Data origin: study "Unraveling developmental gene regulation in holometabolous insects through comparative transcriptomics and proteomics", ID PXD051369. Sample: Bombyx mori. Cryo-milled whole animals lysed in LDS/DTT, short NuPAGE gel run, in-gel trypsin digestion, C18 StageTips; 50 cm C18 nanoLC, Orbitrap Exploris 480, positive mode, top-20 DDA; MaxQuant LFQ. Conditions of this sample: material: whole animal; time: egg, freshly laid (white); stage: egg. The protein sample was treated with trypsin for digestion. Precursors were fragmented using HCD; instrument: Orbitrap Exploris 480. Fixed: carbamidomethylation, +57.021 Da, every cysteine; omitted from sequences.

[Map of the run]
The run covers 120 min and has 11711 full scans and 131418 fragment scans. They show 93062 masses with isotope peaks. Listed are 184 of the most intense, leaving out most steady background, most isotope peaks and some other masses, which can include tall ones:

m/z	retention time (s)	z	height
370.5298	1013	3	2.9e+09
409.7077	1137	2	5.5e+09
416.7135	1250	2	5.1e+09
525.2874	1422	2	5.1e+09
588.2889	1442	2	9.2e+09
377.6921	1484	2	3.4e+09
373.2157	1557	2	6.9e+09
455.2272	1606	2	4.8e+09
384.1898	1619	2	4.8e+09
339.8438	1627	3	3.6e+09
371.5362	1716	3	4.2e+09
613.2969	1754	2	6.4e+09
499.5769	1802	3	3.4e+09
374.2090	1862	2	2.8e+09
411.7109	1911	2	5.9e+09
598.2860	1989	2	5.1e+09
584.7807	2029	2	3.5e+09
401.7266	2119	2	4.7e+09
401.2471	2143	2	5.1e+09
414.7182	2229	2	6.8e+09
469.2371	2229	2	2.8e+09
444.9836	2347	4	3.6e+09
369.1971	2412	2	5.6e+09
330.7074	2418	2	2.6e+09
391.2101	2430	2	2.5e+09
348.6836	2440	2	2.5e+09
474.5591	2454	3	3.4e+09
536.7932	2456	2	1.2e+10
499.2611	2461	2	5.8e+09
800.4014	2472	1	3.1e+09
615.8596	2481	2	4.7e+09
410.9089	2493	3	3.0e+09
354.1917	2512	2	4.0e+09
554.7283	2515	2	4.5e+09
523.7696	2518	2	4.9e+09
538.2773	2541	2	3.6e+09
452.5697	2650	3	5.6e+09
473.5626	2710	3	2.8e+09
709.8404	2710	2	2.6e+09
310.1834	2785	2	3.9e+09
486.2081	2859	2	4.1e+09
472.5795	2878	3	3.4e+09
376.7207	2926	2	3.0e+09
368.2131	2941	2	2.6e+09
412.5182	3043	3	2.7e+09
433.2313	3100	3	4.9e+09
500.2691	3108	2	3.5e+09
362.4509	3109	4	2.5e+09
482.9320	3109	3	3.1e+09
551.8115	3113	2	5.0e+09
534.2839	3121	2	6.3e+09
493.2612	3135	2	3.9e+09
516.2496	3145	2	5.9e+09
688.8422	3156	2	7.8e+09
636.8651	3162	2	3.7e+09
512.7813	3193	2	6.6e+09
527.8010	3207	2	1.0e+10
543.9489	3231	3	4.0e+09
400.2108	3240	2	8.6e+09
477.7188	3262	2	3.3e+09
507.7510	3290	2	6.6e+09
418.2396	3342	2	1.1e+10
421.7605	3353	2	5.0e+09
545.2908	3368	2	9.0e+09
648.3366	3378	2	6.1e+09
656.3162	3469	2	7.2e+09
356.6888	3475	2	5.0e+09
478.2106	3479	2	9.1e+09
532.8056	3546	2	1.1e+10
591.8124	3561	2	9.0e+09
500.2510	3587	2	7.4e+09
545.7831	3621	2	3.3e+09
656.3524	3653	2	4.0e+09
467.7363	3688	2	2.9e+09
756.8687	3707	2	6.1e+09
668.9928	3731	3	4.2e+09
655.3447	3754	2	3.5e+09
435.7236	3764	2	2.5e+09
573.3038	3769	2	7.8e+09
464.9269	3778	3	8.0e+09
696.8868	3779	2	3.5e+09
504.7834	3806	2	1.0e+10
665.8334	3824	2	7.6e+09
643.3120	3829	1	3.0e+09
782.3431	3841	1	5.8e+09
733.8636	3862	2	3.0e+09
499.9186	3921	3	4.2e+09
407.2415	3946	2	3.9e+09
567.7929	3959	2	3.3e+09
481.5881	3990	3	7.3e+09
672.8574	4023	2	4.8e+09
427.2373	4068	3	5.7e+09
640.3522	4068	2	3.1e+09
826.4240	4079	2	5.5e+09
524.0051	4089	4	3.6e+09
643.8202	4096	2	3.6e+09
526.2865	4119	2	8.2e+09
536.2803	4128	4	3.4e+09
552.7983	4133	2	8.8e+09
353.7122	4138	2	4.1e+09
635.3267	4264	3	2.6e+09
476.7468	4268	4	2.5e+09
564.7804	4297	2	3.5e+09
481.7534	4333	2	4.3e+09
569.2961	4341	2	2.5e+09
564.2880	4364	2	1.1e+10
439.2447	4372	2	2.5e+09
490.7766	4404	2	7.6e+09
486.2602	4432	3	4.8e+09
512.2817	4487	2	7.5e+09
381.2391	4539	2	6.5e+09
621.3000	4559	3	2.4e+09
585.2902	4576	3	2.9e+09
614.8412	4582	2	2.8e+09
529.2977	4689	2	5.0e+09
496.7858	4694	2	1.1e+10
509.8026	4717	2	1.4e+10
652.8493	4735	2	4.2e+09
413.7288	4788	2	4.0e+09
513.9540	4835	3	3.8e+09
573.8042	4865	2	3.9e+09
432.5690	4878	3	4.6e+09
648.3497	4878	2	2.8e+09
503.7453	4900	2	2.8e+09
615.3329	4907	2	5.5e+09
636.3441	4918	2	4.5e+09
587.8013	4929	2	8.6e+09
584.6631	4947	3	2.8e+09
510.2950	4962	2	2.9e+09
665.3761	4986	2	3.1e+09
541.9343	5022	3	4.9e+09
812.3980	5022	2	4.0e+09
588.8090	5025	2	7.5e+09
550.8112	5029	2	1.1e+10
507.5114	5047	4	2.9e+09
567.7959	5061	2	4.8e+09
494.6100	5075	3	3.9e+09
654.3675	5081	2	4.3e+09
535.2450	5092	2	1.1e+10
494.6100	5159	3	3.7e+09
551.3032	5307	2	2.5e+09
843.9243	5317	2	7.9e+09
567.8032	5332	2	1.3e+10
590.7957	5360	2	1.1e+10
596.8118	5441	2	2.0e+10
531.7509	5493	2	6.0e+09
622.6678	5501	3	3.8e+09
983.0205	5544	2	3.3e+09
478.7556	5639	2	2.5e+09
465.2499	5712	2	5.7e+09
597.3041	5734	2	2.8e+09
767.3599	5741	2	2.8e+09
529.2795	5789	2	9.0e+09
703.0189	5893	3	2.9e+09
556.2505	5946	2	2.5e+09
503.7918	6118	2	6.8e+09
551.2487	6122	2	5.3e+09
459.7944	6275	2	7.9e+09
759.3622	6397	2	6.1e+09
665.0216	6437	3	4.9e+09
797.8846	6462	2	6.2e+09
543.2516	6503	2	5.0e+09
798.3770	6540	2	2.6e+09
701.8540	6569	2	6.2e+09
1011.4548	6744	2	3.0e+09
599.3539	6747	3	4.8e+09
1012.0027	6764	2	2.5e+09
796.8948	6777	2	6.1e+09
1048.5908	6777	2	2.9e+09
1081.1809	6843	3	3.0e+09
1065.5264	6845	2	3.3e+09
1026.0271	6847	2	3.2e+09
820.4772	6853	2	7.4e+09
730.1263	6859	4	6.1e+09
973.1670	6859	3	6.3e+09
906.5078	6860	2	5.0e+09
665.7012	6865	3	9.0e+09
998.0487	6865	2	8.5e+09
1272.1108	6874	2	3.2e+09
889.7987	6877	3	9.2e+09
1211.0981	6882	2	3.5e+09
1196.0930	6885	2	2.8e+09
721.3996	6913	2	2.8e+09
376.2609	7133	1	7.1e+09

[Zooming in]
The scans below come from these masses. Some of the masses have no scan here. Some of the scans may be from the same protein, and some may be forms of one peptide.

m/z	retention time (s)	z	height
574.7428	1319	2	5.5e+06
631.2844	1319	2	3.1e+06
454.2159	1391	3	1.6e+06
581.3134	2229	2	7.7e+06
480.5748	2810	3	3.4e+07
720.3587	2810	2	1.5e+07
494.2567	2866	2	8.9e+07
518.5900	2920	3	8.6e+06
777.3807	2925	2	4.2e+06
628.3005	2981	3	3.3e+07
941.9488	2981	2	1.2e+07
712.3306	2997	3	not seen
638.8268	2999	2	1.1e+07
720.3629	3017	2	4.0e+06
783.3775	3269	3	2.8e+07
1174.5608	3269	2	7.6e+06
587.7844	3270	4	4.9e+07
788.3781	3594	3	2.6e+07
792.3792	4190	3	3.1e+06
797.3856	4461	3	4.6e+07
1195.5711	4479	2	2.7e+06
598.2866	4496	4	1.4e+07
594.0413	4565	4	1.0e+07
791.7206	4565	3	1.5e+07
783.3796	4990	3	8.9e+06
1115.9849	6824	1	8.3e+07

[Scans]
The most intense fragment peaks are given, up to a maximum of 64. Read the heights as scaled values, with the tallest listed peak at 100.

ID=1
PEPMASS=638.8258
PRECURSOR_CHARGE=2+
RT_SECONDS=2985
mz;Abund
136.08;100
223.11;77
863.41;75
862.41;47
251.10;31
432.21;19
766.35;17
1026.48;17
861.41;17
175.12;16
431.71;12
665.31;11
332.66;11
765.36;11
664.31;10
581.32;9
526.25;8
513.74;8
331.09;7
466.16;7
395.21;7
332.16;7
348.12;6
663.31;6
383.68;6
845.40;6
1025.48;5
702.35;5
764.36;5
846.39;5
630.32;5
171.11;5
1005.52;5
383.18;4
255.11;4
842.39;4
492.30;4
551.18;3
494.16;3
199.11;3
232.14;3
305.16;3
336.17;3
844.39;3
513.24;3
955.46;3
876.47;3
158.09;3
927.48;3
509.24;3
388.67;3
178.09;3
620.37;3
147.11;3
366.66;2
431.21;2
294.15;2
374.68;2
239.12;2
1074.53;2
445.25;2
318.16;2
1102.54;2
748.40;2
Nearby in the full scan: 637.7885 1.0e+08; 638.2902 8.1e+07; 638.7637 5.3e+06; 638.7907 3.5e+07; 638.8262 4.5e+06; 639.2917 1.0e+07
Interpreted peaks:
m/z 175.12: y1 +R
m/z 492.30: y4 +GLF
m/z 620.37: y5 +Q
m/z 748.40: y6 +Q
m/z 876.47: y7 +Q
m/z 1005.52: y8 +E
m/z 581.32: y9²⁺ +R
m/z 842.39: b7
m/z 955.46: b8 +L
m/z 1102.54: b9 +F
m/z 158.09: y1-NH3
m/z 305.16: y2-NH3
m/z 255.11: b2-NH3
m/z 927.48: a8
m/z 630.32: precursor-NH3²⁺
Leading candidate: DREQQQGLFR
Conf.: 90%
Protein: Vitellogenin (VG, Q27309)

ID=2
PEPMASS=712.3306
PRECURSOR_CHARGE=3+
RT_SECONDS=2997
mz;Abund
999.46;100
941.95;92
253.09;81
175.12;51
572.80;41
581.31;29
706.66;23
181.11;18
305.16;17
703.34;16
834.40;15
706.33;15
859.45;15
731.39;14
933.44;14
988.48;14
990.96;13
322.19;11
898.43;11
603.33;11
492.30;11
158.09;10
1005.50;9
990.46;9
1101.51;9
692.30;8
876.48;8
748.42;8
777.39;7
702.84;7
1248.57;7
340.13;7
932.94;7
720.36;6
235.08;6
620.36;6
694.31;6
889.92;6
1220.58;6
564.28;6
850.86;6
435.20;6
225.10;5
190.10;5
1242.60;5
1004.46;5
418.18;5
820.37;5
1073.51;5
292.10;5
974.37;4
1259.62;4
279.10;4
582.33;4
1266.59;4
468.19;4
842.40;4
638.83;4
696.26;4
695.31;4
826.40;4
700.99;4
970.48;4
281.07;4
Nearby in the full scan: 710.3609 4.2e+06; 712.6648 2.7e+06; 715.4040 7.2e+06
Compared with scan 1, this peptide measures about 858.33 Da heavier. The peaks in common include scan 1's y1, y4, y5, y6, y7 and y9²⁺.
Interpreted peaks:
m/z 175.12: y1 +R
m/z 322.19: y2 +F
m/z 492.30: y4 +GL
m/z 620.36: y5 +Q
m/z 748.42: y6 +Q
m/z 876.48: y7 +Q
m/z 581.31: y9²⁺ +RE
m/z 638.83: y10²⁺ +D
m/z 720.36: y11²⁺ +Y
m/z 777.39: y12²⁺ +N
m/z 834.40: y13²⁺ +N
m/z 898.43: y14²⁺ +Q
m/z 941.95: y15²⁺ +S
m/z 999.46: y16²⁺ +D
m/z 253.09: b2 +HD
m/z 340.13: b3 +S
m/z 468.19: b4 +Q
m/z 974.37: b8
m/z 850.86: b14²⁺
m/z 158.09: y1-NH3
m/z 305.16: y2-NH3
m/z 603.33: y5-NH3
m/z 731.39: y6-NH3
m/z 859.45: y7-NH3
m/z 572.80: y9-NH3²⁺
m/z 1259.62: y10-NH3
m/z 889.92: y14-NH3²⁺
m/z 932.94: y15-H2O²⁺
m/z 933.44: y15-NH3²⁺
m/z 990.46: y16-H2O²⁺
m/z 990.96: y16-NH3²⁺
m/z 235.08: b2-H2O
m/z 225.10: a2
m/z 706.33: precursor-H2O³⁺
m/z 706.66: precursor-NH3³⁺
m/z 279.10: int. YD
m/z 435.20: int. YDR
Leading candidate: HDSQNNYDREQQQGLFR
Conf.: 99%
Protein: Vitellogenin (VG, Q27309)

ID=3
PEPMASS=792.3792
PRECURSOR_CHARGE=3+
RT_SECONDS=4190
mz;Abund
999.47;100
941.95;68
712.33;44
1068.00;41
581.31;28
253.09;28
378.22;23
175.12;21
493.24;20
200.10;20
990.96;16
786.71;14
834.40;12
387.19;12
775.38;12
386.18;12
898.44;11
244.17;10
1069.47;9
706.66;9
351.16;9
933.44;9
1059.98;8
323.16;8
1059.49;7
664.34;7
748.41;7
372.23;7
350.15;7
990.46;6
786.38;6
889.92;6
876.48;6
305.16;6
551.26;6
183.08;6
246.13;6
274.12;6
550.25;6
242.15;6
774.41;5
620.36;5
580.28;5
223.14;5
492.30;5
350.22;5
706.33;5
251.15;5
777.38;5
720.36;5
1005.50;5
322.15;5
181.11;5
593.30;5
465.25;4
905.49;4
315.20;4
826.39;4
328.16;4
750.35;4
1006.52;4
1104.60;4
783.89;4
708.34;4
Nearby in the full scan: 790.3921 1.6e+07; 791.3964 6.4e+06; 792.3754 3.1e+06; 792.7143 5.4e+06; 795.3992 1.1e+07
Relative to scan 2, this peptide measures about 240.15 Da heavier. The peaks in common include that scan's y7, y9²⁺, y11²⁺, y12²⁺, y13²⁺, y14²⁺, y15²⁺ and y16²⁺. Moved by the same mass: that scan's b2 to 493.24 (b4 here), b3 to 580.28 (b5 here), b4 to 708.34 (b6 here).
Interpreted peaks:
m/z 175.12: y1 +R
m/z 492.30: y4 +GLF
m/z 620.36: y5 +Q
m/z 748.41: y6 +Q
m/z 876.48: y7 +Q
m/z 581.31: y9²⁺ +RE
m/z 720.36: y11²⁺ +YD
m/z 777.38: y12²⁺ +N
m/z 834.40: y13²⁺ +N
m/z 898.44: y14²⁺ +Q
m/z 941.95: y15²⁺ +S
m/z 999.47: y16²⁺ +D
m/z 1068.00: y17²⁺ +H
m/z 712.33: y17³⁺
m/z 378.22: b3 +[Formyl]-VIH
m/z 493.24: b4 +D
m/z 580.28: b5 +S
m/z 708.34: b6 +Q
m/z 550.25: b9²⁺ +NNY
m/z 305.16: y2-NH3
m/z 889.92: y14-NH3²⁺
m/z 933.44: y15-NH3²⁺
m/z 990.46: y16-H2O²⁺
m/z 990.96: y16-NH3²⁺
m/z 1059.49: y17-NH3²⁺
m/z 223.14: b2-H2O
m/z 350.22: a3
m/z 465.25: a4
m/z 786.38: precursor-H2O³⁺
m/z 786.71: precursor-NH3³⁺
m/z 251.15: int. IH
m/z 253.09: int. HD
Leading candidate: [Formyl]-VIHDSQNNYDREQQQGLFR
Conf.: 85%
Protein: Vitellogenin (VG, Q27309)

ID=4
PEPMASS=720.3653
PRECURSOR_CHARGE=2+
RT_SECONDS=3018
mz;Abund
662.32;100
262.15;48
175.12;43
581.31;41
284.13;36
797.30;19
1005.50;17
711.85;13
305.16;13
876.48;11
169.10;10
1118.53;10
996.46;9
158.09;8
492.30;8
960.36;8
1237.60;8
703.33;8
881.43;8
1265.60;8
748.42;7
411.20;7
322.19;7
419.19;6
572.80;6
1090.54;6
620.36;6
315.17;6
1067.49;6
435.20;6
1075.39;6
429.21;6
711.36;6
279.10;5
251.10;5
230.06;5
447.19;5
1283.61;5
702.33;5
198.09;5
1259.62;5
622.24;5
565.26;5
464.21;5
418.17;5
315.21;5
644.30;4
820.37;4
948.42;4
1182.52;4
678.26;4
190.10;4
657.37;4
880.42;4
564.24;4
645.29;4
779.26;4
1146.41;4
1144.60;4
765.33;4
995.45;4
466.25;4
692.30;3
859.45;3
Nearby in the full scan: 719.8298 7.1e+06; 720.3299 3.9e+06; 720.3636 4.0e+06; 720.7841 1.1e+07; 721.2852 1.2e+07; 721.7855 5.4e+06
Compared with scan 1, this peptide measures about 163.08 Da heavier. Recurring here: that scan's y1, y4, y5, y7 and y9²⁺. Moved by the same mass: that scan's b8 to 1118.53 (b9 here), b9 to 1265.60 (b10 here).
Interpreted peaks:
m/z 175.12: y1 +R
m/z 322.19: y2 +F
m/z 492.30: y4 +GL
m/z 620.36: y5 +Q
m/z 748.42: y6 +Q
m/z 876.48: y7 +Q
m/z 581.31: y9²⁺ +RE
m/z 279.10: b2 +YD
m/z 435.20: b3 +R
m/z 564.24: b4 +E
m/z 692.30: b5 +Q
m/z 820.37: b6 +Q
m/z 948.42: b7 +Q
m/z 1118.53: b9 +GL
m/z 1265.60: b10 +F
m/z 158.09: y1-NH3
m/z 305.16: y2-NH3
m/z 859.45: y7-NH3
m/z 1144.60: y9-NH3
m/z 572.80: y9-NH3²⁺
m/z 1259.62: y10-NH3
m/z 418.17: b3-NH3
m/z 251.10: a2
m/z 1090.54: a9
m/z 1237.60: a10
m/z 711.36: precursor-H2O²⁺
m/z 711.85: precursor-NH3²⁺
Leading candidate: YDREQQQGLFR
Conf.: 90%
Protein: Vitellogenin (VG, Q27309)

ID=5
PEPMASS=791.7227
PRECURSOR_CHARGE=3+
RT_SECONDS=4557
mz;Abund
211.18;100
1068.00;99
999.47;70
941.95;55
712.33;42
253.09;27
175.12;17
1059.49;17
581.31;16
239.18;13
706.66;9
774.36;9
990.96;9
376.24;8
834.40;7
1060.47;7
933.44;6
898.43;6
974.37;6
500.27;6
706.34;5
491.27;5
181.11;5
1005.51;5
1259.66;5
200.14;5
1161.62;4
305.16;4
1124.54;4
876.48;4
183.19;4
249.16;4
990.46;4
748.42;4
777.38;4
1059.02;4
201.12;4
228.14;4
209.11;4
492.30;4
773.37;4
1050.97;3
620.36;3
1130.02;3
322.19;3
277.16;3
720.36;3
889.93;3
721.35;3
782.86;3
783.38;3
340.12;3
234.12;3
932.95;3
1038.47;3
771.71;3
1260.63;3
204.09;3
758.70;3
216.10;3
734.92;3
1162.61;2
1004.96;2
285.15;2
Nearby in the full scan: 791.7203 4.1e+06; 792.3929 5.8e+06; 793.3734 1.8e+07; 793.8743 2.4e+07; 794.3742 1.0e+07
Against scan 3, this peptide measures about 1.97 Da lighter. Recurring here: scan 3's y11²⁺, y12²⁺, y13²⁺, y14²⁺, y15²⁺, y16²⁺, y17²⁺ and y17³⁺. Shifted by that mass: that scan's b3 to 376.24, b4 to 491.27.
Interpreted peaks:
m/z 175.12: y1 +R
m/z 322.19: y2 +F
m/z 492.30: y4 +GL
m/z 620.36: y5 +Q
m/z 748.42: y6 +Q
m/z 876.48: y7 +Q
m/z 1005.51: y8 +E
m/z 1161.62: y9 +R
m/z 581.31: y9²⁺
m/z 720.36: y11²⁺ +YD
m/z 777.38: y12²⁺ +N
m/z 834.40: y13²⁺ +N
m/z 898.43: y14²⁺ +Q
m/z 941.95: y15²⁺ +S
m/z 999.47: y16²⁺ +D
m/z 1068.00: y17²⁺ +H
m/z 712.33: y17³⁺
m/z 1124.54: y18²⁺ +I
m/z 239.18: b2 +[Delta:H(2)C(2)]-VI
m/z 376.24: b3 +H
m/z 491.27: b4 +D
m/z 305.16: y2-NH3
m/z 889.93: y14-NH3²⁺
m/z 932.95: y15-H2O²⁺
m/z 933.44: y15-NH3²⁺
m/z 990.46: y16-H2O²⁺
m/z 990.96: y16-NH3²⁺
m/z 1059.49: y17-NH3²⁺
m/z 211.18: a2
m/z 216.10: int. SQ
m/z 253.09: int. HD
Leading candidate: [Delta:H(2)C(2)]-VIHDSQNNYDREQQQGLFR
Conf.: 85%
Protein: Vitellogenin (VG, Q27309)

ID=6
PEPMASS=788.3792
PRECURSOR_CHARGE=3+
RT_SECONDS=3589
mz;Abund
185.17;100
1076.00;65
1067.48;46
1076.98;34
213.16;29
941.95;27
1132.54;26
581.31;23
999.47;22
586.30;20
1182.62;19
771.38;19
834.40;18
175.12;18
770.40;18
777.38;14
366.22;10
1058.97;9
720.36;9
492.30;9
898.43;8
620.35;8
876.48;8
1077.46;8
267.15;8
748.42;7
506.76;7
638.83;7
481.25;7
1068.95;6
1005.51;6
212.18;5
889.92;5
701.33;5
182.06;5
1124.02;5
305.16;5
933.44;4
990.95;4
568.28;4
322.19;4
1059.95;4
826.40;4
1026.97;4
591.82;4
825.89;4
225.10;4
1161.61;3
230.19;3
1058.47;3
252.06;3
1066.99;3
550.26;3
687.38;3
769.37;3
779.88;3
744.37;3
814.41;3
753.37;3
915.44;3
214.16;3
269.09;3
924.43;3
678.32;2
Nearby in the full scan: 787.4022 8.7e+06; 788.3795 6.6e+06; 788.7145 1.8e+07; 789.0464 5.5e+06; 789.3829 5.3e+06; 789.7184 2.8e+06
Relative to scan 5, the neutral mass is about 10.03 Da lighter. The peaks in common include that scan's y9, y9²⁺, y11²⁺, y12²⁺, y13²⁺, y14²⁺, y15²⁺ and y16²⁺. Moved by the same mass: scan 5's b3 to 366.22, b4 to 481.25.
Interpreted peaks:
m/z 175.12: y1 +R
m/z 322.19: y2 +F
m/z 492.30: y4 +GL
m/z 620.35: y5 +Q
m/z 748.42: y6 +Q
m/z 876.48: y7 +Q
m/z 1005.51: y8 +E
m/z 1161.61: y9 +R
m/z 581.31: y9²⁺
m/z 638.83: y10²⁺ +D
m/z 720.36: y11²⁺ +Y
m/z 777.38: y12²⁺ +N
m/z 834.40: y13²⁺ +N
m/z 898.43: y14²⁺ +Q
m/z 941.95: y15²⁺ +S
m/z 999.47: y16²⁺ +D
m/z 1076.00: y17²⁺ +H[Oxidation]
m/z 1132.54: y18²⁺ +I
m/z 213.16: b2 +VI
m/z 366.22: b3 +H[Oxidation]
m/z 481.25: b4 +D
m/z 568.28: b5 +S
m/z 924.43: b8 +QNN
m/z 305.16: y2-NH3
m/z 825.89: y13-NH3²⁺
m/z 889.92: y14-NH3²⁺
m/z 933.44: y15-NH3²⁺
m/z 990.95: y16-NH3²⁺
m/z 1066.99: y17-H2O²⁺
m/z 1067.48: y17-NH3²⁺
m/z 1124.02: y18-NH3²⁺
m/z 550.26: b5-H2O
m/z 678.32: b6-H2O
m/z 185.17: a2
m/z 267.15: int. IH[Oxidation]
m/z 269.09: int. H[Oxidation]D
m/z 826.40: y13-NH3²⁺ isotope
Leading candidate: VIH[Oxidation]DSQNNYDREQQQGLFR
Conf.: 90%
Protein: Vitellogenin (VG, Q27309)

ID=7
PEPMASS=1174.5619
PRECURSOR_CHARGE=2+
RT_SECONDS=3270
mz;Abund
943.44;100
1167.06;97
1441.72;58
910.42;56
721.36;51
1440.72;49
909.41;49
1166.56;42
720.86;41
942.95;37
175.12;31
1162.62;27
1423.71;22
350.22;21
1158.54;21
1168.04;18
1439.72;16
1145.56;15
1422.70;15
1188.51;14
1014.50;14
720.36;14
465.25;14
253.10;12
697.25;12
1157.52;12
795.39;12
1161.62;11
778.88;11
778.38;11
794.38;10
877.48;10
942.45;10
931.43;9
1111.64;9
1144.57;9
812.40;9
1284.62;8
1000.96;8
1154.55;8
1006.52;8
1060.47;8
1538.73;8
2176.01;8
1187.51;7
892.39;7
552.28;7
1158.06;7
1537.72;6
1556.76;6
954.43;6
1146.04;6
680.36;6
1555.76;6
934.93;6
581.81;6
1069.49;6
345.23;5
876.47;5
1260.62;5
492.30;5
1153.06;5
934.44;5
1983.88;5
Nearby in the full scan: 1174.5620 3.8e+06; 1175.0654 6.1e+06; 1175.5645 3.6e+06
Relative to scan 6, this peptide measures about 15.01 Da lighter. Recurring here: that scan's y1, y4, y7, y9 and y11²⁺. Shifted by that mass: that scan's b8 to 909.41.
Interpreted peaks:
m/z 175.12: y1 +R
m/z 492.30: y4 +GLF
m/z 876.47: y7 +QQQ
m/z 1161.62: y9 +RE
m/z 1439.72: y11 +YD
m/z 720.36: y11²⁺
m/z 942.45: y15²⁺
m/z 350.22: b3 +VIH
m/z 465.25: b4 +D
m/z 552.28: b5 +S
m/z 794.38: b7 +QN
m/z 909.41: b8 +N[Deamidated]
m/z 1187.51: b10 +YD
m/z 1537.72: y12-NH3
m/z 892.39: b8-NH3
m/z 910.42: b8 isotope
m/z 1538.73: y12-NH3 isotope
Leading candidate: VIHDSQNN[Deamidated]YDREQQQGLFR
Conf.: 99%
Protein: Vitellogenin (VG, Q27309)

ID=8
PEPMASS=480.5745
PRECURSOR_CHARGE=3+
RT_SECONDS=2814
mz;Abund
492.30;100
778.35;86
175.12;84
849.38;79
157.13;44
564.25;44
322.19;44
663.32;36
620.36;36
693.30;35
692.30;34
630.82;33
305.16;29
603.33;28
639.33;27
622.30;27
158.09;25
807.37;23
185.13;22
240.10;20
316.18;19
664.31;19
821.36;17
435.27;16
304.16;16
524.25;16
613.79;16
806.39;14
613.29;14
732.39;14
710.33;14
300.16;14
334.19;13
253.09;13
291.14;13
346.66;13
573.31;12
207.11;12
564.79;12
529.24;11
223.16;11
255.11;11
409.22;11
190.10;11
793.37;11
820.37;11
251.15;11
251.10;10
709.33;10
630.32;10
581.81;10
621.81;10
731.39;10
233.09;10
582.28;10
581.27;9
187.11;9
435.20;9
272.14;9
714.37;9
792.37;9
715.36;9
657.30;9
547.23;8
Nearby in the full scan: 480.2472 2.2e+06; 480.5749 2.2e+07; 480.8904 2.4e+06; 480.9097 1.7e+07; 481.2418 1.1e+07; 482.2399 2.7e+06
The same neutral mass as scan 4, at another charge, but 3 min earlier. Shared peaks include scan 4's b3, b4, b5, b6, y1, y2, y4 and y5.
Interpreted peaks:
m/z 175.12: y1 +R
m/z 322.19: y2 +F
m/z 435.27: y3 +L
m/z 492.30: y4 +G
m/z 620.36: y5 +Q
m/z 435.20: b3 +YDR
m/z 564.25: b4 +E
m/z 692.30: b5 +Q
m/z 346.66: b5²⁺
m/z 820.37: b6 +Q
m/z 158.09: y1-NH3
m/z 305.16: y2-NH3
m/z 603.33: y5-NH3
m/z 731.39: y6-NH3
m/z 630.32: y10-NH3²⁺
m/z 251.10: a2
m/z 664.31: a5
m/z 792.37: a6
m/z 529.24: int. DREQ
Leading candidate: YDREQQQGLFR
Conf.: 99%
Protein: Vitellogenin (VG, Q27309)

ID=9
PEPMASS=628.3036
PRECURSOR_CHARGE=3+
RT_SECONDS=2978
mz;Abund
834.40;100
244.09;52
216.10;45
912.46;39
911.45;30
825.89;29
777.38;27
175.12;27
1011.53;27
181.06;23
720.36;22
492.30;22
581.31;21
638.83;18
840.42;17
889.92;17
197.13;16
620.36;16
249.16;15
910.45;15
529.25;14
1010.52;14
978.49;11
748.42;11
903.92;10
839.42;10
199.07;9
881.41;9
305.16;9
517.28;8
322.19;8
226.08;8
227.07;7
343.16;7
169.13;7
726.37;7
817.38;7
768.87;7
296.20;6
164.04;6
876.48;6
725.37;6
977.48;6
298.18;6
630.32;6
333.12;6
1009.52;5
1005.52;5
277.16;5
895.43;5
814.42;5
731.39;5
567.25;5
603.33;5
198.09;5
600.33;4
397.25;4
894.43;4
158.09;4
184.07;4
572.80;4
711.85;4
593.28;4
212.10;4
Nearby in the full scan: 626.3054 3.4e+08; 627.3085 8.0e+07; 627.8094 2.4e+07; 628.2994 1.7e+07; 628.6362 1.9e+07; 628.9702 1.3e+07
Relative to scan 2, this peptide measures about 252.08 Da lighter. Recurring here: scan 2's y5, y6, y7, y9²⁺, y10²⁺, y11²⁺, y12²⁺ and y13²⁺. Shifted by that mass: that scan's b4 to 216.10 (b2 here).
Interpreted peaks:
m/z 175.12: y1 +R
m/z 322.19: y2 +F
m/z 492.30: y4 +GL
m/z 620.36: y5 +Q
m/z 748.42: y6 +Q
m/z 876.48: y7 +Q
m/z 1005.52: y8 +E
m/z 581.31: y9²⁺ +R
m/z 638.83: y10²⁺ +D
m/z 720.36: y11²⁺ +Y
m/z 777.38: y12²⁺ +N
m/z 834.40: y13²⁺ +N
m/z 216.10: b2 +SQ
m/z 158.09: y1-NH3
m/z 305.16: y2-NH3
m/z 603.33: y5-NH3
m/z 731.39: y6-NH3
m/z 572.80: y9-NH3²⁺
m/z 630.32: y10-NH3²⁺
m/z 711.85: y11-NH3²⁺
m/z 768.87: y12-NH3²⁺
m/z 825.89: y13-NH3²⁺
m/z 889.92: y14-NH3²⁺
m/z 198.09: b2-H2O
m/z 199.07: b2-NH3
Leading candidate: SQNNYDREQQQGLFR
Conf.: 99%
Protein: Vitellogenin (VG, Q27309)

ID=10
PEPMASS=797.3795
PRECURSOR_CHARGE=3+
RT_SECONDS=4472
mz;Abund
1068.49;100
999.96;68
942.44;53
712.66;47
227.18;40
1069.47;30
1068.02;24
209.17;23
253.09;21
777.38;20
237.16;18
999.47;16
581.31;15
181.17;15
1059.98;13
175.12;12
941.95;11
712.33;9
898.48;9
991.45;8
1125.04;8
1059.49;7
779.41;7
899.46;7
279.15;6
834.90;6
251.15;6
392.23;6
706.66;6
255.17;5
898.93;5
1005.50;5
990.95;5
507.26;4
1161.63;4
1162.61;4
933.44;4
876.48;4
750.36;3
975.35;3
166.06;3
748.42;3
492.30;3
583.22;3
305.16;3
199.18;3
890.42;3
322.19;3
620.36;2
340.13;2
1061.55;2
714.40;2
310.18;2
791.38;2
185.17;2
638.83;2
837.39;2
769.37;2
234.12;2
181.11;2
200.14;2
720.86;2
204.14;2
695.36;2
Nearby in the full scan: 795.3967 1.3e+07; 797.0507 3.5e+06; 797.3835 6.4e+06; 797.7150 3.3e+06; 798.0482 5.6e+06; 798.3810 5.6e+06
Compared with scan 3, this peptide measures about 15.00 Da heavier. Recurring here: scan 3's y5, y6, y7, y9²⁺, y12²⁺, y15²⁺, y16²⁺ and y17³⁺.
Interpreted peaks:
m/z 175.12: y1 +R
m/z 322.19: y2 +F
m/z 492.30: y4 +GL
m/z 620.36: y5 +Q
m/z 748.42: y6 +Q
m/z 876.48: y7 +Q
m/z 1161.63: y9 +RE
m/z 581.31: y9²⁺
m/z 638.83: y10²⁺ +D
m/z 777.38: y12²⁺ +NY
m/z 941.95: y15²⁺ +SQN
m/z 999.47: y16²⁺ +D
m/z 712.33: y17³⁺ +H
m/z 837.39: b7
m/z 305.16: y2-NH3
m/z 933.44: y15-NH3²⁺
m/z 990.95: y16-NH3²⁺
m/z 1059.49: y17-NH3²⁺
m/z 791.38: precursor-H2O³⁺
m/z 991.45: y16-NH3²⁺ isotope
Leading candidate: [Carbamyl]-VIHDSQNNYDREQQQGLFR
Conf.: 80%
Protein: Vitellogenin (VG, Q27309), if the peptide is right

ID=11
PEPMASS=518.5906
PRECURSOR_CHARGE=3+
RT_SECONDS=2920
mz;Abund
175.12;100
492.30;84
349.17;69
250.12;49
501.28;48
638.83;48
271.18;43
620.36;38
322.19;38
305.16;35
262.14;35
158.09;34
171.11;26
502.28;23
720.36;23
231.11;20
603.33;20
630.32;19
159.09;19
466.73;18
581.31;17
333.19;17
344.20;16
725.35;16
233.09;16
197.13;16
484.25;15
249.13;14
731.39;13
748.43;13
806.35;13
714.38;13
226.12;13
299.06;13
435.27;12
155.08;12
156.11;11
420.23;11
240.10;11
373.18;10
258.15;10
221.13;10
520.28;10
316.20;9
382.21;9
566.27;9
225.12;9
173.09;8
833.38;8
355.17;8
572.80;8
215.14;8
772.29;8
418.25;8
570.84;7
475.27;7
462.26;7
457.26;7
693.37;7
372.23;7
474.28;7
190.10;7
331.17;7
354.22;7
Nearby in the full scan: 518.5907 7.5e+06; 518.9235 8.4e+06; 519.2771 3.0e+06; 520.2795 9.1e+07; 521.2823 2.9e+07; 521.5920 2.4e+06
Relative to scan 4, the neutral mass is about 114.03 Da heavier. Recurring here: that scan's y1, y2, y4, y5 and y9²⁺. Moved by the same mass: that scan's b5 to 806.35 (b6 here).
Interpreted peaks:
m/z 175.12: y1 +R
m/z 322.19: y2 +F
m/z 435.27: y3 +L
m/z 492.30: y4 +G
m/z 620.36: y5 +Q
m/z 581.31: y9²⁺
m/z 638.83: y10²⁺ +D
m/z 720.36: y11²⁺ +Y
m/z 806.35: b6
m/z 158.09: y1-NH3
m/z 305.16: y2-NH3
m/z 418.25: y3-NH3
m/z 475.27: y4-NH3
m/z 603.33: y5-NH3
m/z 731.39: y6-NH3
m/z 572.80: y9-NH3²⁺
m/z 630.32: y10-NH3²⁺
m/z 250.12: a2
m/z 171.11: int. GL
Leading candidate: NYDREQQQGLFR
Conf.: 99%
Protein: Vitellogenin (VG, Q27309)

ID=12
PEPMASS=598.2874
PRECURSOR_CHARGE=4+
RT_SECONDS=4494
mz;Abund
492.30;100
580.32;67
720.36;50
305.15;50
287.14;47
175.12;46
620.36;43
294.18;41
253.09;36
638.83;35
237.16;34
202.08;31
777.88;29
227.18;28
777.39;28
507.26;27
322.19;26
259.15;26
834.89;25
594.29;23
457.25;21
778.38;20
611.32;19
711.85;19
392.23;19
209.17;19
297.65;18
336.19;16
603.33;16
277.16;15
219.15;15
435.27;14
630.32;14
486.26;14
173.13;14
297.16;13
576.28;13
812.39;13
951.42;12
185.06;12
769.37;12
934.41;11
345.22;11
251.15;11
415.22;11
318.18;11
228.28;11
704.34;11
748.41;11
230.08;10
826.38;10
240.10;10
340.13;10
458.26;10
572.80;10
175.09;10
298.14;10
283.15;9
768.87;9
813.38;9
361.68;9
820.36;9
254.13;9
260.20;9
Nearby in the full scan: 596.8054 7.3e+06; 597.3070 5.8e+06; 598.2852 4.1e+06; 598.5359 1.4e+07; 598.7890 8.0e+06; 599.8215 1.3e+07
Relative to scan 3, the neutral mass is about 15.00 Da heavier. The peaks in common include scan 3's y1, y4, y5, y6 and y11²⁺.
Interpreted peaks:
m/z 175.12: y1 +R
m/z 322.19: y2 +F
m/z 435.27: y3 +L
m/z 492.30: y4 +G
m/z 620.36: y5 +Q
m/z 748.41: y6 +Q
m/z 638.83: y10²⁺
m/z 720.36: y11²⁺ +Y
m/z 603.33: y5-NH3
m/z 572.80: y9-NH3²⁺
m/z 630.32: y10-NH3²⁺
m/z 711.85: y11-NH3²⁺
m/z 768.87: y12-NH3²⁺
m/z 820.36: b7-NH3
m/z 934.41: b8-NH3
m/z 318.18: int. GLF
m/z 340.13: int. HDS
m/z 769.37: y12-NH3²⁺ isotope
Leading candidate: [Carbamyl]-VIHDSQNNYDREQQQGLFR
Conf.: 65%
Protein: Vitellogenin (VG, Q27309), if the peptide is right

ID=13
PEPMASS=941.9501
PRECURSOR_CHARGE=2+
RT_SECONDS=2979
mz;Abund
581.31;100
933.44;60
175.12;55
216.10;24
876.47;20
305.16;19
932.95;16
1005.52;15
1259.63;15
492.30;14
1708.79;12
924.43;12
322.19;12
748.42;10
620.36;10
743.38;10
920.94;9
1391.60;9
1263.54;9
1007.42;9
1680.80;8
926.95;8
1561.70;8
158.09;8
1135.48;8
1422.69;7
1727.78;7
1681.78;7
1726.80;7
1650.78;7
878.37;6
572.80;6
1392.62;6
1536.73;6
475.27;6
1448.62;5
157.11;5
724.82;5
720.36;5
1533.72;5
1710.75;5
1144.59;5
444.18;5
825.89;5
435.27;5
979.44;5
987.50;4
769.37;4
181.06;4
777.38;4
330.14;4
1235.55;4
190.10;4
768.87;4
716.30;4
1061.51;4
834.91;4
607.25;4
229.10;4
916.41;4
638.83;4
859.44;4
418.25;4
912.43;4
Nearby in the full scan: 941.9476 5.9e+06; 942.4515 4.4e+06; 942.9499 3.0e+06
The same neutral mass as scan 9, at another charge and at about the same time. The peaks in common include scan 9's y5, y6, y7, y8, y9²⁺, y10²⁺, y11²⁺ and y12²⁺.
Interpreted peaks:
m/z 175.12: y1 +R
m/z 322.19: y2 +F
m/z 435.27: y3 +L
m/z 492.30: y4 +G
m/z 620.36: y5 +Q
m/z 748.42: y6 +Q
m/z 876.47: y7 +Q
m/z 1005.52: y8 +E
m/z 581.31: y9²⁺ +R
m/z 638.83: y10²⁺ +D
m/z 720.36: y11²⁺ +Y
m/z 777.38: y12²⁺ +N
m/z 216.10: b2 +SQ
m/z 330.14: b3 +N
m/z 444.18: b4 +N
m/z 607.25: b5 +Y
m/z 1007.42: b8 +DRE
m/z 1135.48: b9 +Q
m/z 1263.54: b10 +Q
m/z 1391.60: b11 +Q
m/z 1448.62: b12 +G
m/z 724.82: b12²⁺
m/z 1561.70: b13 +L
m/z 1708.79: b14 +F
m/z 157.11: y1-H2O
m/z 158.09: y1-NH3
m/z 305.16: y2-NH3
m/z 418.25: y3-NH3
m/z 475.27: y4-NH3
m/z 859.44: y7-NH3
m/z 987.50: y8-H2O
m/z 1144.59: y9-NH3
m/z 572.80: y9-NH3²⁺
m/z 1259.63: y10-NH3
m/z 1422.69: y11-NH3
m/z 1536.73: y12-NH3
m/z 768.87: y12-NH3²⁺
m/z 1650.78: y13-NH3
m/z 825.89: y13-NH3²⁺
m/z 716.30: b12-NH3²⁺
m/z 979.44: a8
m/z 1235.55: a10
m/z 1533.72: a13
m/z 932.95: precursor-H2O²⁺
m/z 933.44: precursor-NH3²⁺
m/z 229.10: int. NN
m/z 769.37: y12-NH3²⁺ isotope
Leading candidate: SQNNYDREQQQGLFR
Conf.: 99%
Protein: Vitellogenin (VG, Q27309)

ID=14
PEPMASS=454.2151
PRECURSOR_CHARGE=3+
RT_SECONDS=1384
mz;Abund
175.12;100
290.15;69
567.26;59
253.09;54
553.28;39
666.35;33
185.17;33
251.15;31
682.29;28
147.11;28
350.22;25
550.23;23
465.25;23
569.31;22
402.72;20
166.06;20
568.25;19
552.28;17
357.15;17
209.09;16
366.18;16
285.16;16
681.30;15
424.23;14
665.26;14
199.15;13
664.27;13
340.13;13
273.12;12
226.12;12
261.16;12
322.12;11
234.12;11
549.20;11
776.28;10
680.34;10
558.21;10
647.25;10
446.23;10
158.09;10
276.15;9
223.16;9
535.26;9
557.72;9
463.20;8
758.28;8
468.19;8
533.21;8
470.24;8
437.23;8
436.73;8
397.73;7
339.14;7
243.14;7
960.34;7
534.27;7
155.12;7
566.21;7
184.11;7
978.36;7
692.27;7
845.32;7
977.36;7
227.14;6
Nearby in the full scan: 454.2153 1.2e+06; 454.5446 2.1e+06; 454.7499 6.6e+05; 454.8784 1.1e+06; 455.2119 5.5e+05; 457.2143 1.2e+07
Against scan 7, this peptide measures about 987.49 Da lighter. Recurring here: scan 7's b3, b4, b5 and y1.
Interpreted peaks:
m/z 175.12: y1 +R
m/z 290.15: y2 +D
m/z 567.26: y4 +NY
m/z 681.30: y5 +N
m/z 350.22: b3 +VIH
m/z 465.25: b4 +D
m/z 552.28: b5 +S
m/z 680.34: b6 +Q
m/z 158.09: y1-NH3
m/z 273.12: y2-NH3
m/z 550.23: y4-NH3
m/z 664.27: y5-NH3
m/z 534.27: b5-H2O
m/z 185.17: a2
m/z 322.12: int. HDS-H2O
m/z 340.13: int. HDS
m/z 357.15: int. QNN
m/z 366.18: int. IHD
m/z 468.19: int. HDSQ
Leading candidate: VIHDSQNNYDR
Conf.: 99%
Protein: Vitellogenin (VG, Q27309)

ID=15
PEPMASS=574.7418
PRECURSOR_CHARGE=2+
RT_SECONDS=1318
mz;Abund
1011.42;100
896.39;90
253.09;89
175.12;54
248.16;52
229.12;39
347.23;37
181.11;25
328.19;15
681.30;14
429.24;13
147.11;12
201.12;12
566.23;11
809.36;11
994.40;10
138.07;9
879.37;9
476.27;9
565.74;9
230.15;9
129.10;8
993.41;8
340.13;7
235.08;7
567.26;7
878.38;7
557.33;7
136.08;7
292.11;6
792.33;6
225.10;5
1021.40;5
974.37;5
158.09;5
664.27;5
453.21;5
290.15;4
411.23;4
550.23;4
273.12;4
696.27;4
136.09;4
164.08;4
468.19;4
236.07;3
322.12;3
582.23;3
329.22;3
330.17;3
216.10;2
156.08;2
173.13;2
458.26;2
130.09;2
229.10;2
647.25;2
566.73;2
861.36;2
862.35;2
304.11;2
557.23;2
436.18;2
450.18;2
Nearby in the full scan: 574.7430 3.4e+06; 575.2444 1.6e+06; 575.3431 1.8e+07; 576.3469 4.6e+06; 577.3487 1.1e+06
Relative to scan 14, the neutral mass is about 212.15 Da lighter. Shared peaks include that scan's y1, y2, y4 and y5. Shifted by that mass: that scan's b4 to 253.09 (b2 here), b5 to 340.13 (b3 here), b6 to 468.19 (b4 here).
Interpreted peaks:
m/z 175.12: y1 +R
m/z 290.15: y2 +D
m/z 453.21: y3 +Y
m/z 567.26: y4 +N
m/z 681.30: y5 +N
m/z 809.36: y6 +Q
m/z 896.39: y7 +S
m/z 1011.42: y8 +D
m/z 253.09: b2 +HD
m/z 340.13: b3 +S
m/z 468.19: b4 +Q
m/z 582.23: b5 +N
m/z 696.27: b6 +N
m/z 974.37: b8 +YD
m/z 158.09: y1-NH3
m/z 273.12: y2-NH3
m/z 436.18: y3-NH3
m/z 550.23: y4-NH3
m/z 664.27: y5-NH3
m/z 792.33: y6-NH3
m/z 878.38: y7-H2O
m/z 879.37: y7-NH3
m/z 993.41: y8-H2O
m/z 994.40: y8-NH3
m/z 235.08: b2-H2O
m/z 322.12: b3-H2O
m/z 450.18: b4-H2O
m/z 225.10: a2
m/z 565.74: precursor-H2O²⁺
m/z 566.23: precursor-NH3²⁺
m/z 216.10: int. SQ
m/z 229.10: int. NN
m/z 136.08: immonium Y
Leading candidate: HDSQNNYDR
Conf.: 99%
Protein: Vitellogenin (VG, Q27309)

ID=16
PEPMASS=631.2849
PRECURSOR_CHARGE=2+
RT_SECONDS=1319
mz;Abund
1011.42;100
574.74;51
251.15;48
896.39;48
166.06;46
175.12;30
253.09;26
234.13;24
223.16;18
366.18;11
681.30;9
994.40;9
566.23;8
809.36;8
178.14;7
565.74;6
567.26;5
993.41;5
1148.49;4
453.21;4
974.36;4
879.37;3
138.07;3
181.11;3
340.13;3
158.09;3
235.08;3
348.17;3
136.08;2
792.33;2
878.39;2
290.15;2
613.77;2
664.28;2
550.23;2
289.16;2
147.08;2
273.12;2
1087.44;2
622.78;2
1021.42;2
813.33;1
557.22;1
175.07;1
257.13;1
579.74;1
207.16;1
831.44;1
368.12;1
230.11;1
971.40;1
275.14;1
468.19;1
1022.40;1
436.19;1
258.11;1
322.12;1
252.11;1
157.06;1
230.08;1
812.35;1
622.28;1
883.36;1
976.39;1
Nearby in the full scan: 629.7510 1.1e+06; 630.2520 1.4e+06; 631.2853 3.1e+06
Compared with scan 14, the neutral mass is about 99.07 Da lighter. Shared peaks include scan 14's y1, y2, y4 and y5. Shifted by that mass: scan 14's b3 to 251.15 (b2 here), b4 to 366.18 (b3 here), b5 to 453.21 (b4 here).
Interpreted peaks:
m/z 175.12: y1 +R
m/z 290.15: y2 +D
m/z 567.26: y4 +NY
m/z 681.30: y5 +N
m/z 896.39: y7 +SQ
m/z 1011.42: y8 +D
m/z 1148.49: y9 +H
m/z 574.74: y9²⁺
m/z 251.15: b2 +IH
m/z 366.18: b3 +D
m/z 453.21: b4 +S
m/z 809.36: b7 +QNN
m/z 158.09: y1-NH3
m/z 273.12: y2-NH3
m/z 436.19: y3-NH3
m/z 550.23: y4-NH3
m/z 664.28: y5-NH3
m/z 879.37: y7-NH3
m/z 993.41: y8-H2O
m/z 994.40: y8-NH3
m/z 565.74: y9-H2O²⁺
m/z 566.23: y9-NH3²⁺
m/z 348.17: b3-H2O
m/z 792.33: b7-NH3
m/z 223.16: a2
m/z 622.28: precursor-H2O²⁺
m/z 622.78: precursor-NH3²⁺
m/z 253.09: int. HD
m/z 322.12: int. HDS-H2O
m/z 340.13: int. HDS
m/z 468.19: int. HDSQ
m/z 136.08: immonium Y
Leading candidate: IHDSQNNYDR
Conf.: 99%
Protein: Vitellogenin (VG, Q27309)

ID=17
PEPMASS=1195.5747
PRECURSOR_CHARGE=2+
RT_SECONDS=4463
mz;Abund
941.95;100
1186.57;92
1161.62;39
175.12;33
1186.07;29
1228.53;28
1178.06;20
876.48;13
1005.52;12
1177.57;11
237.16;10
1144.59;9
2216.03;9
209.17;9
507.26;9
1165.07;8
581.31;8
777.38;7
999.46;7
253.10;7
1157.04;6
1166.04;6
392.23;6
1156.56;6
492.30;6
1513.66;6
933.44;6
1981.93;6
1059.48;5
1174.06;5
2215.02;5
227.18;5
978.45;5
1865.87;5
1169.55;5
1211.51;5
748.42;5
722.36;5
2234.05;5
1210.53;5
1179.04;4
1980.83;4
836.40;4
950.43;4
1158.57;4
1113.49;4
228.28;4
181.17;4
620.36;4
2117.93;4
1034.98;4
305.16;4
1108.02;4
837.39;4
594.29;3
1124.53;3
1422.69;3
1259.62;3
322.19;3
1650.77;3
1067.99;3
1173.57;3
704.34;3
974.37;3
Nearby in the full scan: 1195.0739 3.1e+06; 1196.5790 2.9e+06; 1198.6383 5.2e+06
Relative to scan 3, the neutral mass is about 15.02 Da heavier. The peaks in common include scan 3's y5, y6, y7, y9²⁺, y12²⁺, y15²⁺, y16²⁺ and y17²⁺.
Interpreted peaks:
m/z 175.12: y1 +R
m/z 322.19: y2 +F
m/z 492.30: y4 +GL
m/z 620.36: y5 +Q
m/z 748.42: y6 +Q
m/z 876.48: y7 +Q
m/z 1005.52: y8 +E
m/z 1161.62: y9 +R
m/z 581.31: y9²⁺
m/z 777.38: y12²⁺ +NYD
m/z 941.95: y15²⁺ +SQN
m/z 999.46: y16²⁺ +D
m/z 1067.99: y17²⁺ +H
m/z 1124.53: y18²⁺ +I
m/z 837.39: b7
m/z 1034.98: b17²⁺
m/z 2216.03: b18 +F
m/z 305.16: y2-NH3
m/z 1144.59: y9-NH3
m/z 1259.62: y10-NH3
m/z 1422.69: y11-NH3
m/z 1650.77: y13-NH3
m/z 1865.87: y15-NH3
m/z 1059.48: y17-NH3²⁺
m/z 1211.51: b10-H2O
m/z 1186.57: precursor-H2O²⁺
m/z 253.10: int. HD
Leading candidate: [Carbamyl]-VIHDSQNNYDREQQQGLFR
Conf.: 65%
Protein: Vitellogenin (VG, Q27309), if the peptide is right

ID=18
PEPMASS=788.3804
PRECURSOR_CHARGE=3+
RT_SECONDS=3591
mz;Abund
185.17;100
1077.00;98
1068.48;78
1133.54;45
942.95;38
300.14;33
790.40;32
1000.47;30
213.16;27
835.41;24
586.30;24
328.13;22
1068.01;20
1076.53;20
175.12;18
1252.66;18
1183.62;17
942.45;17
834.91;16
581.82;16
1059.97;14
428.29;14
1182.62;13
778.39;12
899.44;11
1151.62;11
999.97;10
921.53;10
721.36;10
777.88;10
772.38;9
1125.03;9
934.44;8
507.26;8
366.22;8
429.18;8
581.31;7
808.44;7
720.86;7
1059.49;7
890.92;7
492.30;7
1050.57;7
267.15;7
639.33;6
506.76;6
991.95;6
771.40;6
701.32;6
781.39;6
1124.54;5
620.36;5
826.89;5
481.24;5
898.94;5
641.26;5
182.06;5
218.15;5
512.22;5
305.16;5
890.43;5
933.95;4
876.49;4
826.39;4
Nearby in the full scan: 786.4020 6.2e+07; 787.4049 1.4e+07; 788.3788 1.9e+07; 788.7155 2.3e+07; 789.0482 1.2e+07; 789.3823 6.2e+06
Interpreted peaks:
m/z 175.12: y1 +R
m/z 492.30: y4 +GLF
m/z 620.36: y5 +Q
m/z 581.31: y9²⁺
m/z 213.16: b2 +VI
m/z 366.22: b3 +H[Oxidation]
m/z 481.24: b4 +D
m/z 305.16: y2-NH3
m/z 185.17: a2
Leading candidate: VIH[Oxidation]DSQNNYDREQQQGLFR
Conf.: 35%
Protein: Vitellogenin (VG, Q27309), if the peptide is right

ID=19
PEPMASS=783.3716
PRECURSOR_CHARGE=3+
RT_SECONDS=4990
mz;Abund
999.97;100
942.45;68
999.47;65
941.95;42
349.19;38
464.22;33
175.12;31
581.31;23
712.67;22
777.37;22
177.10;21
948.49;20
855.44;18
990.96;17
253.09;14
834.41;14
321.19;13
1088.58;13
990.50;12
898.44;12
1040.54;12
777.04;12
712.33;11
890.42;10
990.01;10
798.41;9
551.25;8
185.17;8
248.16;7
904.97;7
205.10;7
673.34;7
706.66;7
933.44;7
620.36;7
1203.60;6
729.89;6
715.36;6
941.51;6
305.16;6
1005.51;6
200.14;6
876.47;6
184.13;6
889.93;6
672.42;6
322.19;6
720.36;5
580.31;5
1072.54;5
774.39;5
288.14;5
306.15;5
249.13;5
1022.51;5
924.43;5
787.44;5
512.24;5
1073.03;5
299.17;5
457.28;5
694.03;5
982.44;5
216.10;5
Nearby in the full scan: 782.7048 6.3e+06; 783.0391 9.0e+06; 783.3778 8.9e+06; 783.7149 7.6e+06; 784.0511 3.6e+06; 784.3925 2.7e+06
Interpreted peaks:
m/z 175.12: y1 +R
m/z 322.19: y2 +F
m/z 620.36: y5 +QGL
m/z 876.47: y7 +QQ
m/z 581.31: y9²⁺ +RE
m/z 720.36: y11²⁺ +YD
m/z 777.37: y12²⁺ +N
m/z 834.41: y13²⁺ +N
m/z 898.44: y14²⁺ +Q
m/z 941.95: y15²⁺ +S
m/z 999.47: y16²⁺ +D
m/z 712.33: y17³⁺ +H
m/z 305.16: y2-NH3
m/z 889.93: y14-NH3²⁺
m/z 933.44: y15-NH3²⁺
m/z 990.96: y16-NH3²⁺
m/z 890.42: b8-H2O
m/z 185.17: a2
m/z 777.04: precursor-H2O³⁺
m/z 299.17: int. QGL
m/z 712.67: y17³⁺ isotope
m/z 942.45: y15²⁺ isotope
m/z 999.97: y16²⁺ isotope
Leading candidate: VIHDSQNNYDREQQQGLFR at M+1
Conf.: 80%
Protein: Vitellogenin (VG, Q27309), if the peptide is right

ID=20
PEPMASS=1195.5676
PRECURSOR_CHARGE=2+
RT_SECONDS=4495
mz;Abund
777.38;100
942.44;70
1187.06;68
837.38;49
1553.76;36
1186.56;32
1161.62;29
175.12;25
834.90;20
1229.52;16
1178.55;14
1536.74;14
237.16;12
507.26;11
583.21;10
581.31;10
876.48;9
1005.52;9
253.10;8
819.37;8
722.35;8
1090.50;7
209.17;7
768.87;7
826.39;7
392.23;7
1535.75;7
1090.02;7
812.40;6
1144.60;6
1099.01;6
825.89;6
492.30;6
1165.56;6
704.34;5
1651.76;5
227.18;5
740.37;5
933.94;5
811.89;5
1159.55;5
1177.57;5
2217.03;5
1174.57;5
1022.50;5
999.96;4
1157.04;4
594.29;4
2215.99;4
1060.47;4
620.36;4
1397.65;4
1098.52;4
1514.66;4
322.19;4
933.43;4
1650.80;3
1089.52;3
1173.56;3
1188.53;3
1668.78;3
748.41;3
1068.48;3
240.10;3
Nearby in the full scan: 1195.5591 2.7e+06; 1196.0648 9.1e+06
Relative to scan 3, this peptide measures about 15.00 Da heavier. Recurring here: that scan's y1, y4, y5, y6, y7, y9²⁺ and y12²⁺.
Interpreted peaks:
m/z 175.12: y1 +R
m/z 322.19: y2 +F
m/z 492.30: y4 +GL
m/z 620.36: y5 +Q
m/z 748.41: y6 +Q
m/z 876.48: y7 +Q
m/z 1005.52: y8 +E
m/z 1161.62: y9 +R
m/z 581.31: y9²⁺
m/z 1553.76: y12 +NYD
m/z 777.38: y12²⁺
m/z 837.38: b7
m/z 1229.52: b10 +NYD
m/z 1514.66: b12 +RE
m/z 1144.60: y9-NH3
m/z 1535.75: y12-H2O
m/z 1536.74: y12-NH3
m/z 768.87: y12-NH3²⁺
m/z 1650.80: y13-NH3
m/z 825.89: y13-NH3²⁺
m/z 819.37: b7-H2O
m/z 933.43: b8-H2O
m/z 1186.56: precursor-H2O²⁺
m/z 1187.06: precursor-NH3²⁺
m/z 253.10: int. HD
m/z 826.39: y13-NH3²⁺ isotope
Leading candidate: [Carbamyl]-VIHDSQNNYDREQQQGLFR
Conf.: 65%
Protein: Vitellogenin (VG, Q27309), if the peptide is right

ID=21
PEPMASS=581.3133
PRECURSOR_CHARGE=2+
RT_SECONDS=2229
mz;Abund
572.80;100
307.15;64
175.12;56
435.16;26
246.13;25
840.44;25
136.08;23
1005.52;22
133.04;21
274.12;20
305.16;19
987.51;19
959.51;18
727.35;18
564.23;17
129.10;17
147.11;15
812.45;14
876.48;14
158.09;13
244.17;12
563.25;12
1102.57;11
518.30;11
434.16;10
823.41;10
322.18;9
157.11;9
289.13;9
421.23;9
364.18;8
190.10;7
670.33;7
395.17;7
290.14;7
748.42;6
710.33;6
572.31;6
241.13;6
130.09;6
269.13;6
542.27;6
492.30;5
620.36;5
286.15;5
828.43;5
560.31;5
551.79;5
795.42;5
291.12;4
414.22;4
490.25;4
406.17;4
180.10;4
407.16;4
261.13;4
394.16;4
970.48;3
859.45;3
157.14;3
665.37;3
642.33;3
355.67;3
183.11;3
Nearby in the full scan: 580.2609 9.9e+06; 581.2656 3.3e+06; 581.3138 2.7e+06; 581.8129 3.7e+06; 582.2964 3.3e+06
Relative to scan 1, this peptide measures about 115.02 Da lighter. Recurring here: scan 1's y1, y4, y5, y6, y7 and y8. Moved by the same mass: scan 1's b7 to 727.35 (b6 here), b8 to 840.44 (b7 here), b9 to 987.51 (b8 here).
Interpreted peaks:
m/z 175.12: y1 +R
m/z 492.30: y4 +GLF
m/z 620.36: y5 +Q
m/z 748.42: y6 +Q
m/z 876.48: y7 +Q
m/z 1005.52: y8 +E
m/z 286.15: b2 +RE
m/z 414.22: b3 +Q
m/z 542.27: b4 +Q
m/z 670.33: b5 +Q
m/z 727.35: b6 +G
m/z 364.18: b6²⁺
m/z 840.44: b7 +L
m/z 987.51: b8 +F
m/z 157.11: y1-H2O
m/z 158.09: y1-NH3
m/z 305.16: y2-NH3
m/z 859.45: y7-NH3
m/z 269.13: b2-NH3
m/z 710.33: b6-NH3
m/z 355.67: b6-NH3²⁺
m/z 823.41: b7-NH3
m/z 970.48: b8-NH3
m/z 642.33: a5
m/z 812.45: a7
m/z 959.51: a8
m/z 572.31: precursor-H2O²⁺
m/z 572.80: precursor-NH3²⁺
Leading candidate: REQQQGLFR
Conf.: 99%
Protein: Vitellogenin (VG, Q27309)

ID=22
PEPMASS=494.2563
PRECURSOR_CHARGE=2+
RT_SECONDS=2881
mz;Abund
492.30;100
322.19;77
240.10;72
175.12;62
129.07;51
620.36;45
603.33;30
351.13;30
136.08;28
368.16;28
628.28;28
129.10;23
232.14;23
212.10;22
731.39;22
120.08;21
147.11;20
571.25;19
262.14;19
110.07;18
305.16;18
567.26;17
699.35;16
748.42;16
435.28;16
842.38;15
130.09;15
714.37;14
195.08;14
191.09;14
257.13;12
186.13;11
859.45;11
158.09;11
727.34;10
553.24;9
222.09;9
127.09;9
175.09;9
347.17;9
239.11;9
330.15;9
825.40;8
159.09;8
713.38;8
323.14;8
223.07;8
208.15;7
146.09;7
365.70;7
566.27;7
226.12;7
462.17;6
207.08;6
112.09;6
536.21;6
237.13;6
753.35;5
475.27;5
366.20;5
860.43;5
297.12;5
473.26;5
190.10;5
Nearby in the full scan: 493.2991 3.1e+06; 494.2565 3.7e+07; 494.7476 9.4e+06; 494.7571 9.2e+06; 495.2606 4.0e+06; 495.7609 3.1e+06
Compared with scan 21, the neutral mass is about 174.11 Da lighter. The peaks in common include that scan's y1, y4, y5 and y6. Shifted by that mass: that scan's b3 to 240.10 (b2 here), b4 to 368.16 (b3 here), b6 to 553.24 (b5 here).
Interpreted peaks:
m/z 175.12: y1 +R
m/z 322.19: y2 +F
m/z 435.28: y3 +L
m/z 492.30: y4 +G
m/z 620.36: y5 +Q
m/z 748.42: y6 +Q
m/z 240.10: b2 +[Glu->pyro-Glu]-EQ
m/z 368.16: b3 +Q
m/z 553.24: b5 +QG
m/z 158.09: y1-NH3
m/z 305.16: y2-NH3
m/z 475.27: y4-NH3
m/z 603.33: y5-NH3
m/z 731.39: y6-NH3
m/z 366.20: y6-NH3²⁺
m/z 859.45: y7-NH3
m/z 222.09: b2-H2O
m/z 223.07: b2-NH3
m/z 351.13: b3-NH3
m/z 536.21: b5-NH3
m/z 212.10: a2
m/z 257.13: int. QQ
m/z 112.09: immonium R-NH3
m/z 120.08: immonium F
Leading candidate: [Glu->pyro-Glu]-EQQQGLFR
Conf.: 75%
Protein: Vitellogenin (VG, Q27309), if the peptide is right

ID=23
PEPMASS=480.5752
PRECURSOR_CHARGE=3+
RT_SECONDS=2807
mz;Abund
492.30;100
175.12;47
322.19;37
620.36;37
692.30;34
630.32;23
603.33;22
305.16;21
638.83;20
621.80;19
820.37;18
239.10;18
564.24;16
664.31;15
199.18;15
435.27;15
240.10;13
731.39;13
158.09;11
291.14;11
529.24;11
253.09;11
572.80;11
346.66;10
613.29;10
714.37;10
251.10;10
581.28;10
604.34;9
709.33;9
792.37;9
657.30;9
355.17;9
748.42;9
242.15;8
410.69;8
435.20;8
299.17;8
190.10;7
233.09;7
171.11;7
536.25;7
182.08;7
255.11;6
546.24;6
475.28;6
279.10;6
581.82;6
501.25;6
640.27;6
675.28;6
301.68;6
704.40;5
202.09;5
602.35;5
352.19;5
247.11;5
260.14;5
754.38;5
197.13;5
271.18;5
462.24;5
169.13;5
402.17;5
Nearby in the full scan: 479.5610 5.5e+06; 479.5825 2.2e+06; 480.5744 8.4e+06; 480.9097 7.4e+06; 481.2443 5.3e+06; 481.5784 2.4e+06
Same precursor as scan 8 and at about the same time. Shared peaks include that scan's b5, b5²⁺, b6, y1, y2, y3, y4 and y5.
Interpreted peaks:
m/z 175.12: y1 +R
m/z 322.19: y2 +F
m/z 435.27: y3 +L
m/z 492.30: y4 +G
m/z 620.36: y5 +Q
m/z 748.42: y6 +Q
m/z 638.83: y10²⁺
m/z 279.10: b2 +YD
m/z 435.20: b3 +R
m/z 564.24: b4 +E
m/z 692.30: b5 +Q
m/z 346.66: b5²⁺
m/z 820.37: b6 +Q
m/z 410.69: b6²⁺
m/z 158.09: y1-NH3
m/z 305.16: y2-NH3
m/z 603.33: y5-NH3
m/z 731.39: y6-NH3
m/z 572.80: y9-NH3²⁺
m/z 630.32: y10-NH3²⁺
m/z 546.24: b4-H2O
m/z 675.28: b5-NH3
m/z 402.17: b6-NH3²⁺
m/z 251.10: a2
m/z 536.25: a4
m/z 664.31: a5
m/z 792.37: a6
m/z 171.11: int. GL
m/z 299.17: int. QGL
m/z 529.24: int. DREQ
Leading candidate: YDREQQQGLFR
Conf.: 99%
Protein: Vitellogenin (VG, Q27309)

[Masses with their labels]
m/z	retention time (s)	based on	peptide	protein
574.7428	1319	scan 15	HDSQNNYDR	VG
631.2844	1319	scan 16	IHDSQNNYDR	VG
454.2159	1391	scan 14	VIHDSQNNYDR	VG
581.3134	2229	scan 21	REQQQGLFR	VG
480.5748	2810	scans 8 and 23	YDREQQQGLFR	VG
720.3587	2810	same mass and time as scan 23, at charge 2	YDREQQQGLFR	VG
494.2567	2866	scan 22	[Glu->pyro-Glu]-EQQQGLFR (uncertain)	VG, if the peptide is right
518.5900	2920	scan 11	NYDREQQQGLFR	VG
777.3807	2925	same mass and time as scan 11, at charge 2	NYDREQQQGLFR	VG
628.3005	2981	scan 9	SQNNYDREQQQGLFR	VG
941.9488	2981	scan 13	SQNNYDREQQQGLFR	VG
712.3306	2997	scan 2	HDSQNNYDREQQQGLFR	VG
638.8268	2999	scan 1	DREQQQGLFR	VG
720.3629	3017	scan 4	YDREQQQGLFR	VG
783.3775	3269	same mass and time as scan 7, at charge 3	VIHDSQNN[Deamidated]YDREQQQGLFR	VG
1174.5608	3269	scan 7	VIHDSQNN[Deamidated]YDREQQQGLFR	VG
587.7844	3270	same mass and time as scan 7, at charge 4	VIHDSQNN[Deamidated]YDREQQQGLFR	VG
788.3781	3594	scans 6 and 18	VIH[Oxidation]DSQNNYDREQQQGLFR	VG
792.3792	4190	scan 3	[Formyl]-VIHDSQNNYDREQQQGLFR	VG
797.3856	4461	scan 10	[Carbamyl]-VIHDSQNNYDREQQQGLFR (uncertain)	VG, if the peptide is right
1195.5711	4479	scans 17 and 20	[Carbamyl]-VIHDSQNNYDREQQQGLFR (uncertain)	VG, if the peptide is right
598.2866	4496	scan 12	[Carbamyl]-VIHDSQNNYDREQQQGLFR (uncertain)	VG, if the peptide is right
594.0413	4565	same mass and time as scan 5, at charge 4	[Delta:H(2)C(2)]-VIHDSQNNYDREQQQGLFR	VG
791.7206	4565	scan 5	[Delta:H(2)C(2)]-VIHDSQNNYDREQQQGLFR	VG
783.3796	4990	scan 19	VIHDSQNNYDREQQQGLFR at M+1 (uncertain)	VG, if the peptide is right
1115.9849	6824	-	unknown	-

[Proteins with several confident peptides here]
- Scans 1, 2, 3, 4, 5, 6, 7, 8, 9, 11, 13, 14, 15, 16, 21 and 23: 10 peptides of Vitellogenin (VG, Q27309). These scans cover residues 156-174 of its 1782 residues. Scans 10, 12, 17, 18, 19, 20 and 22 may belong here too.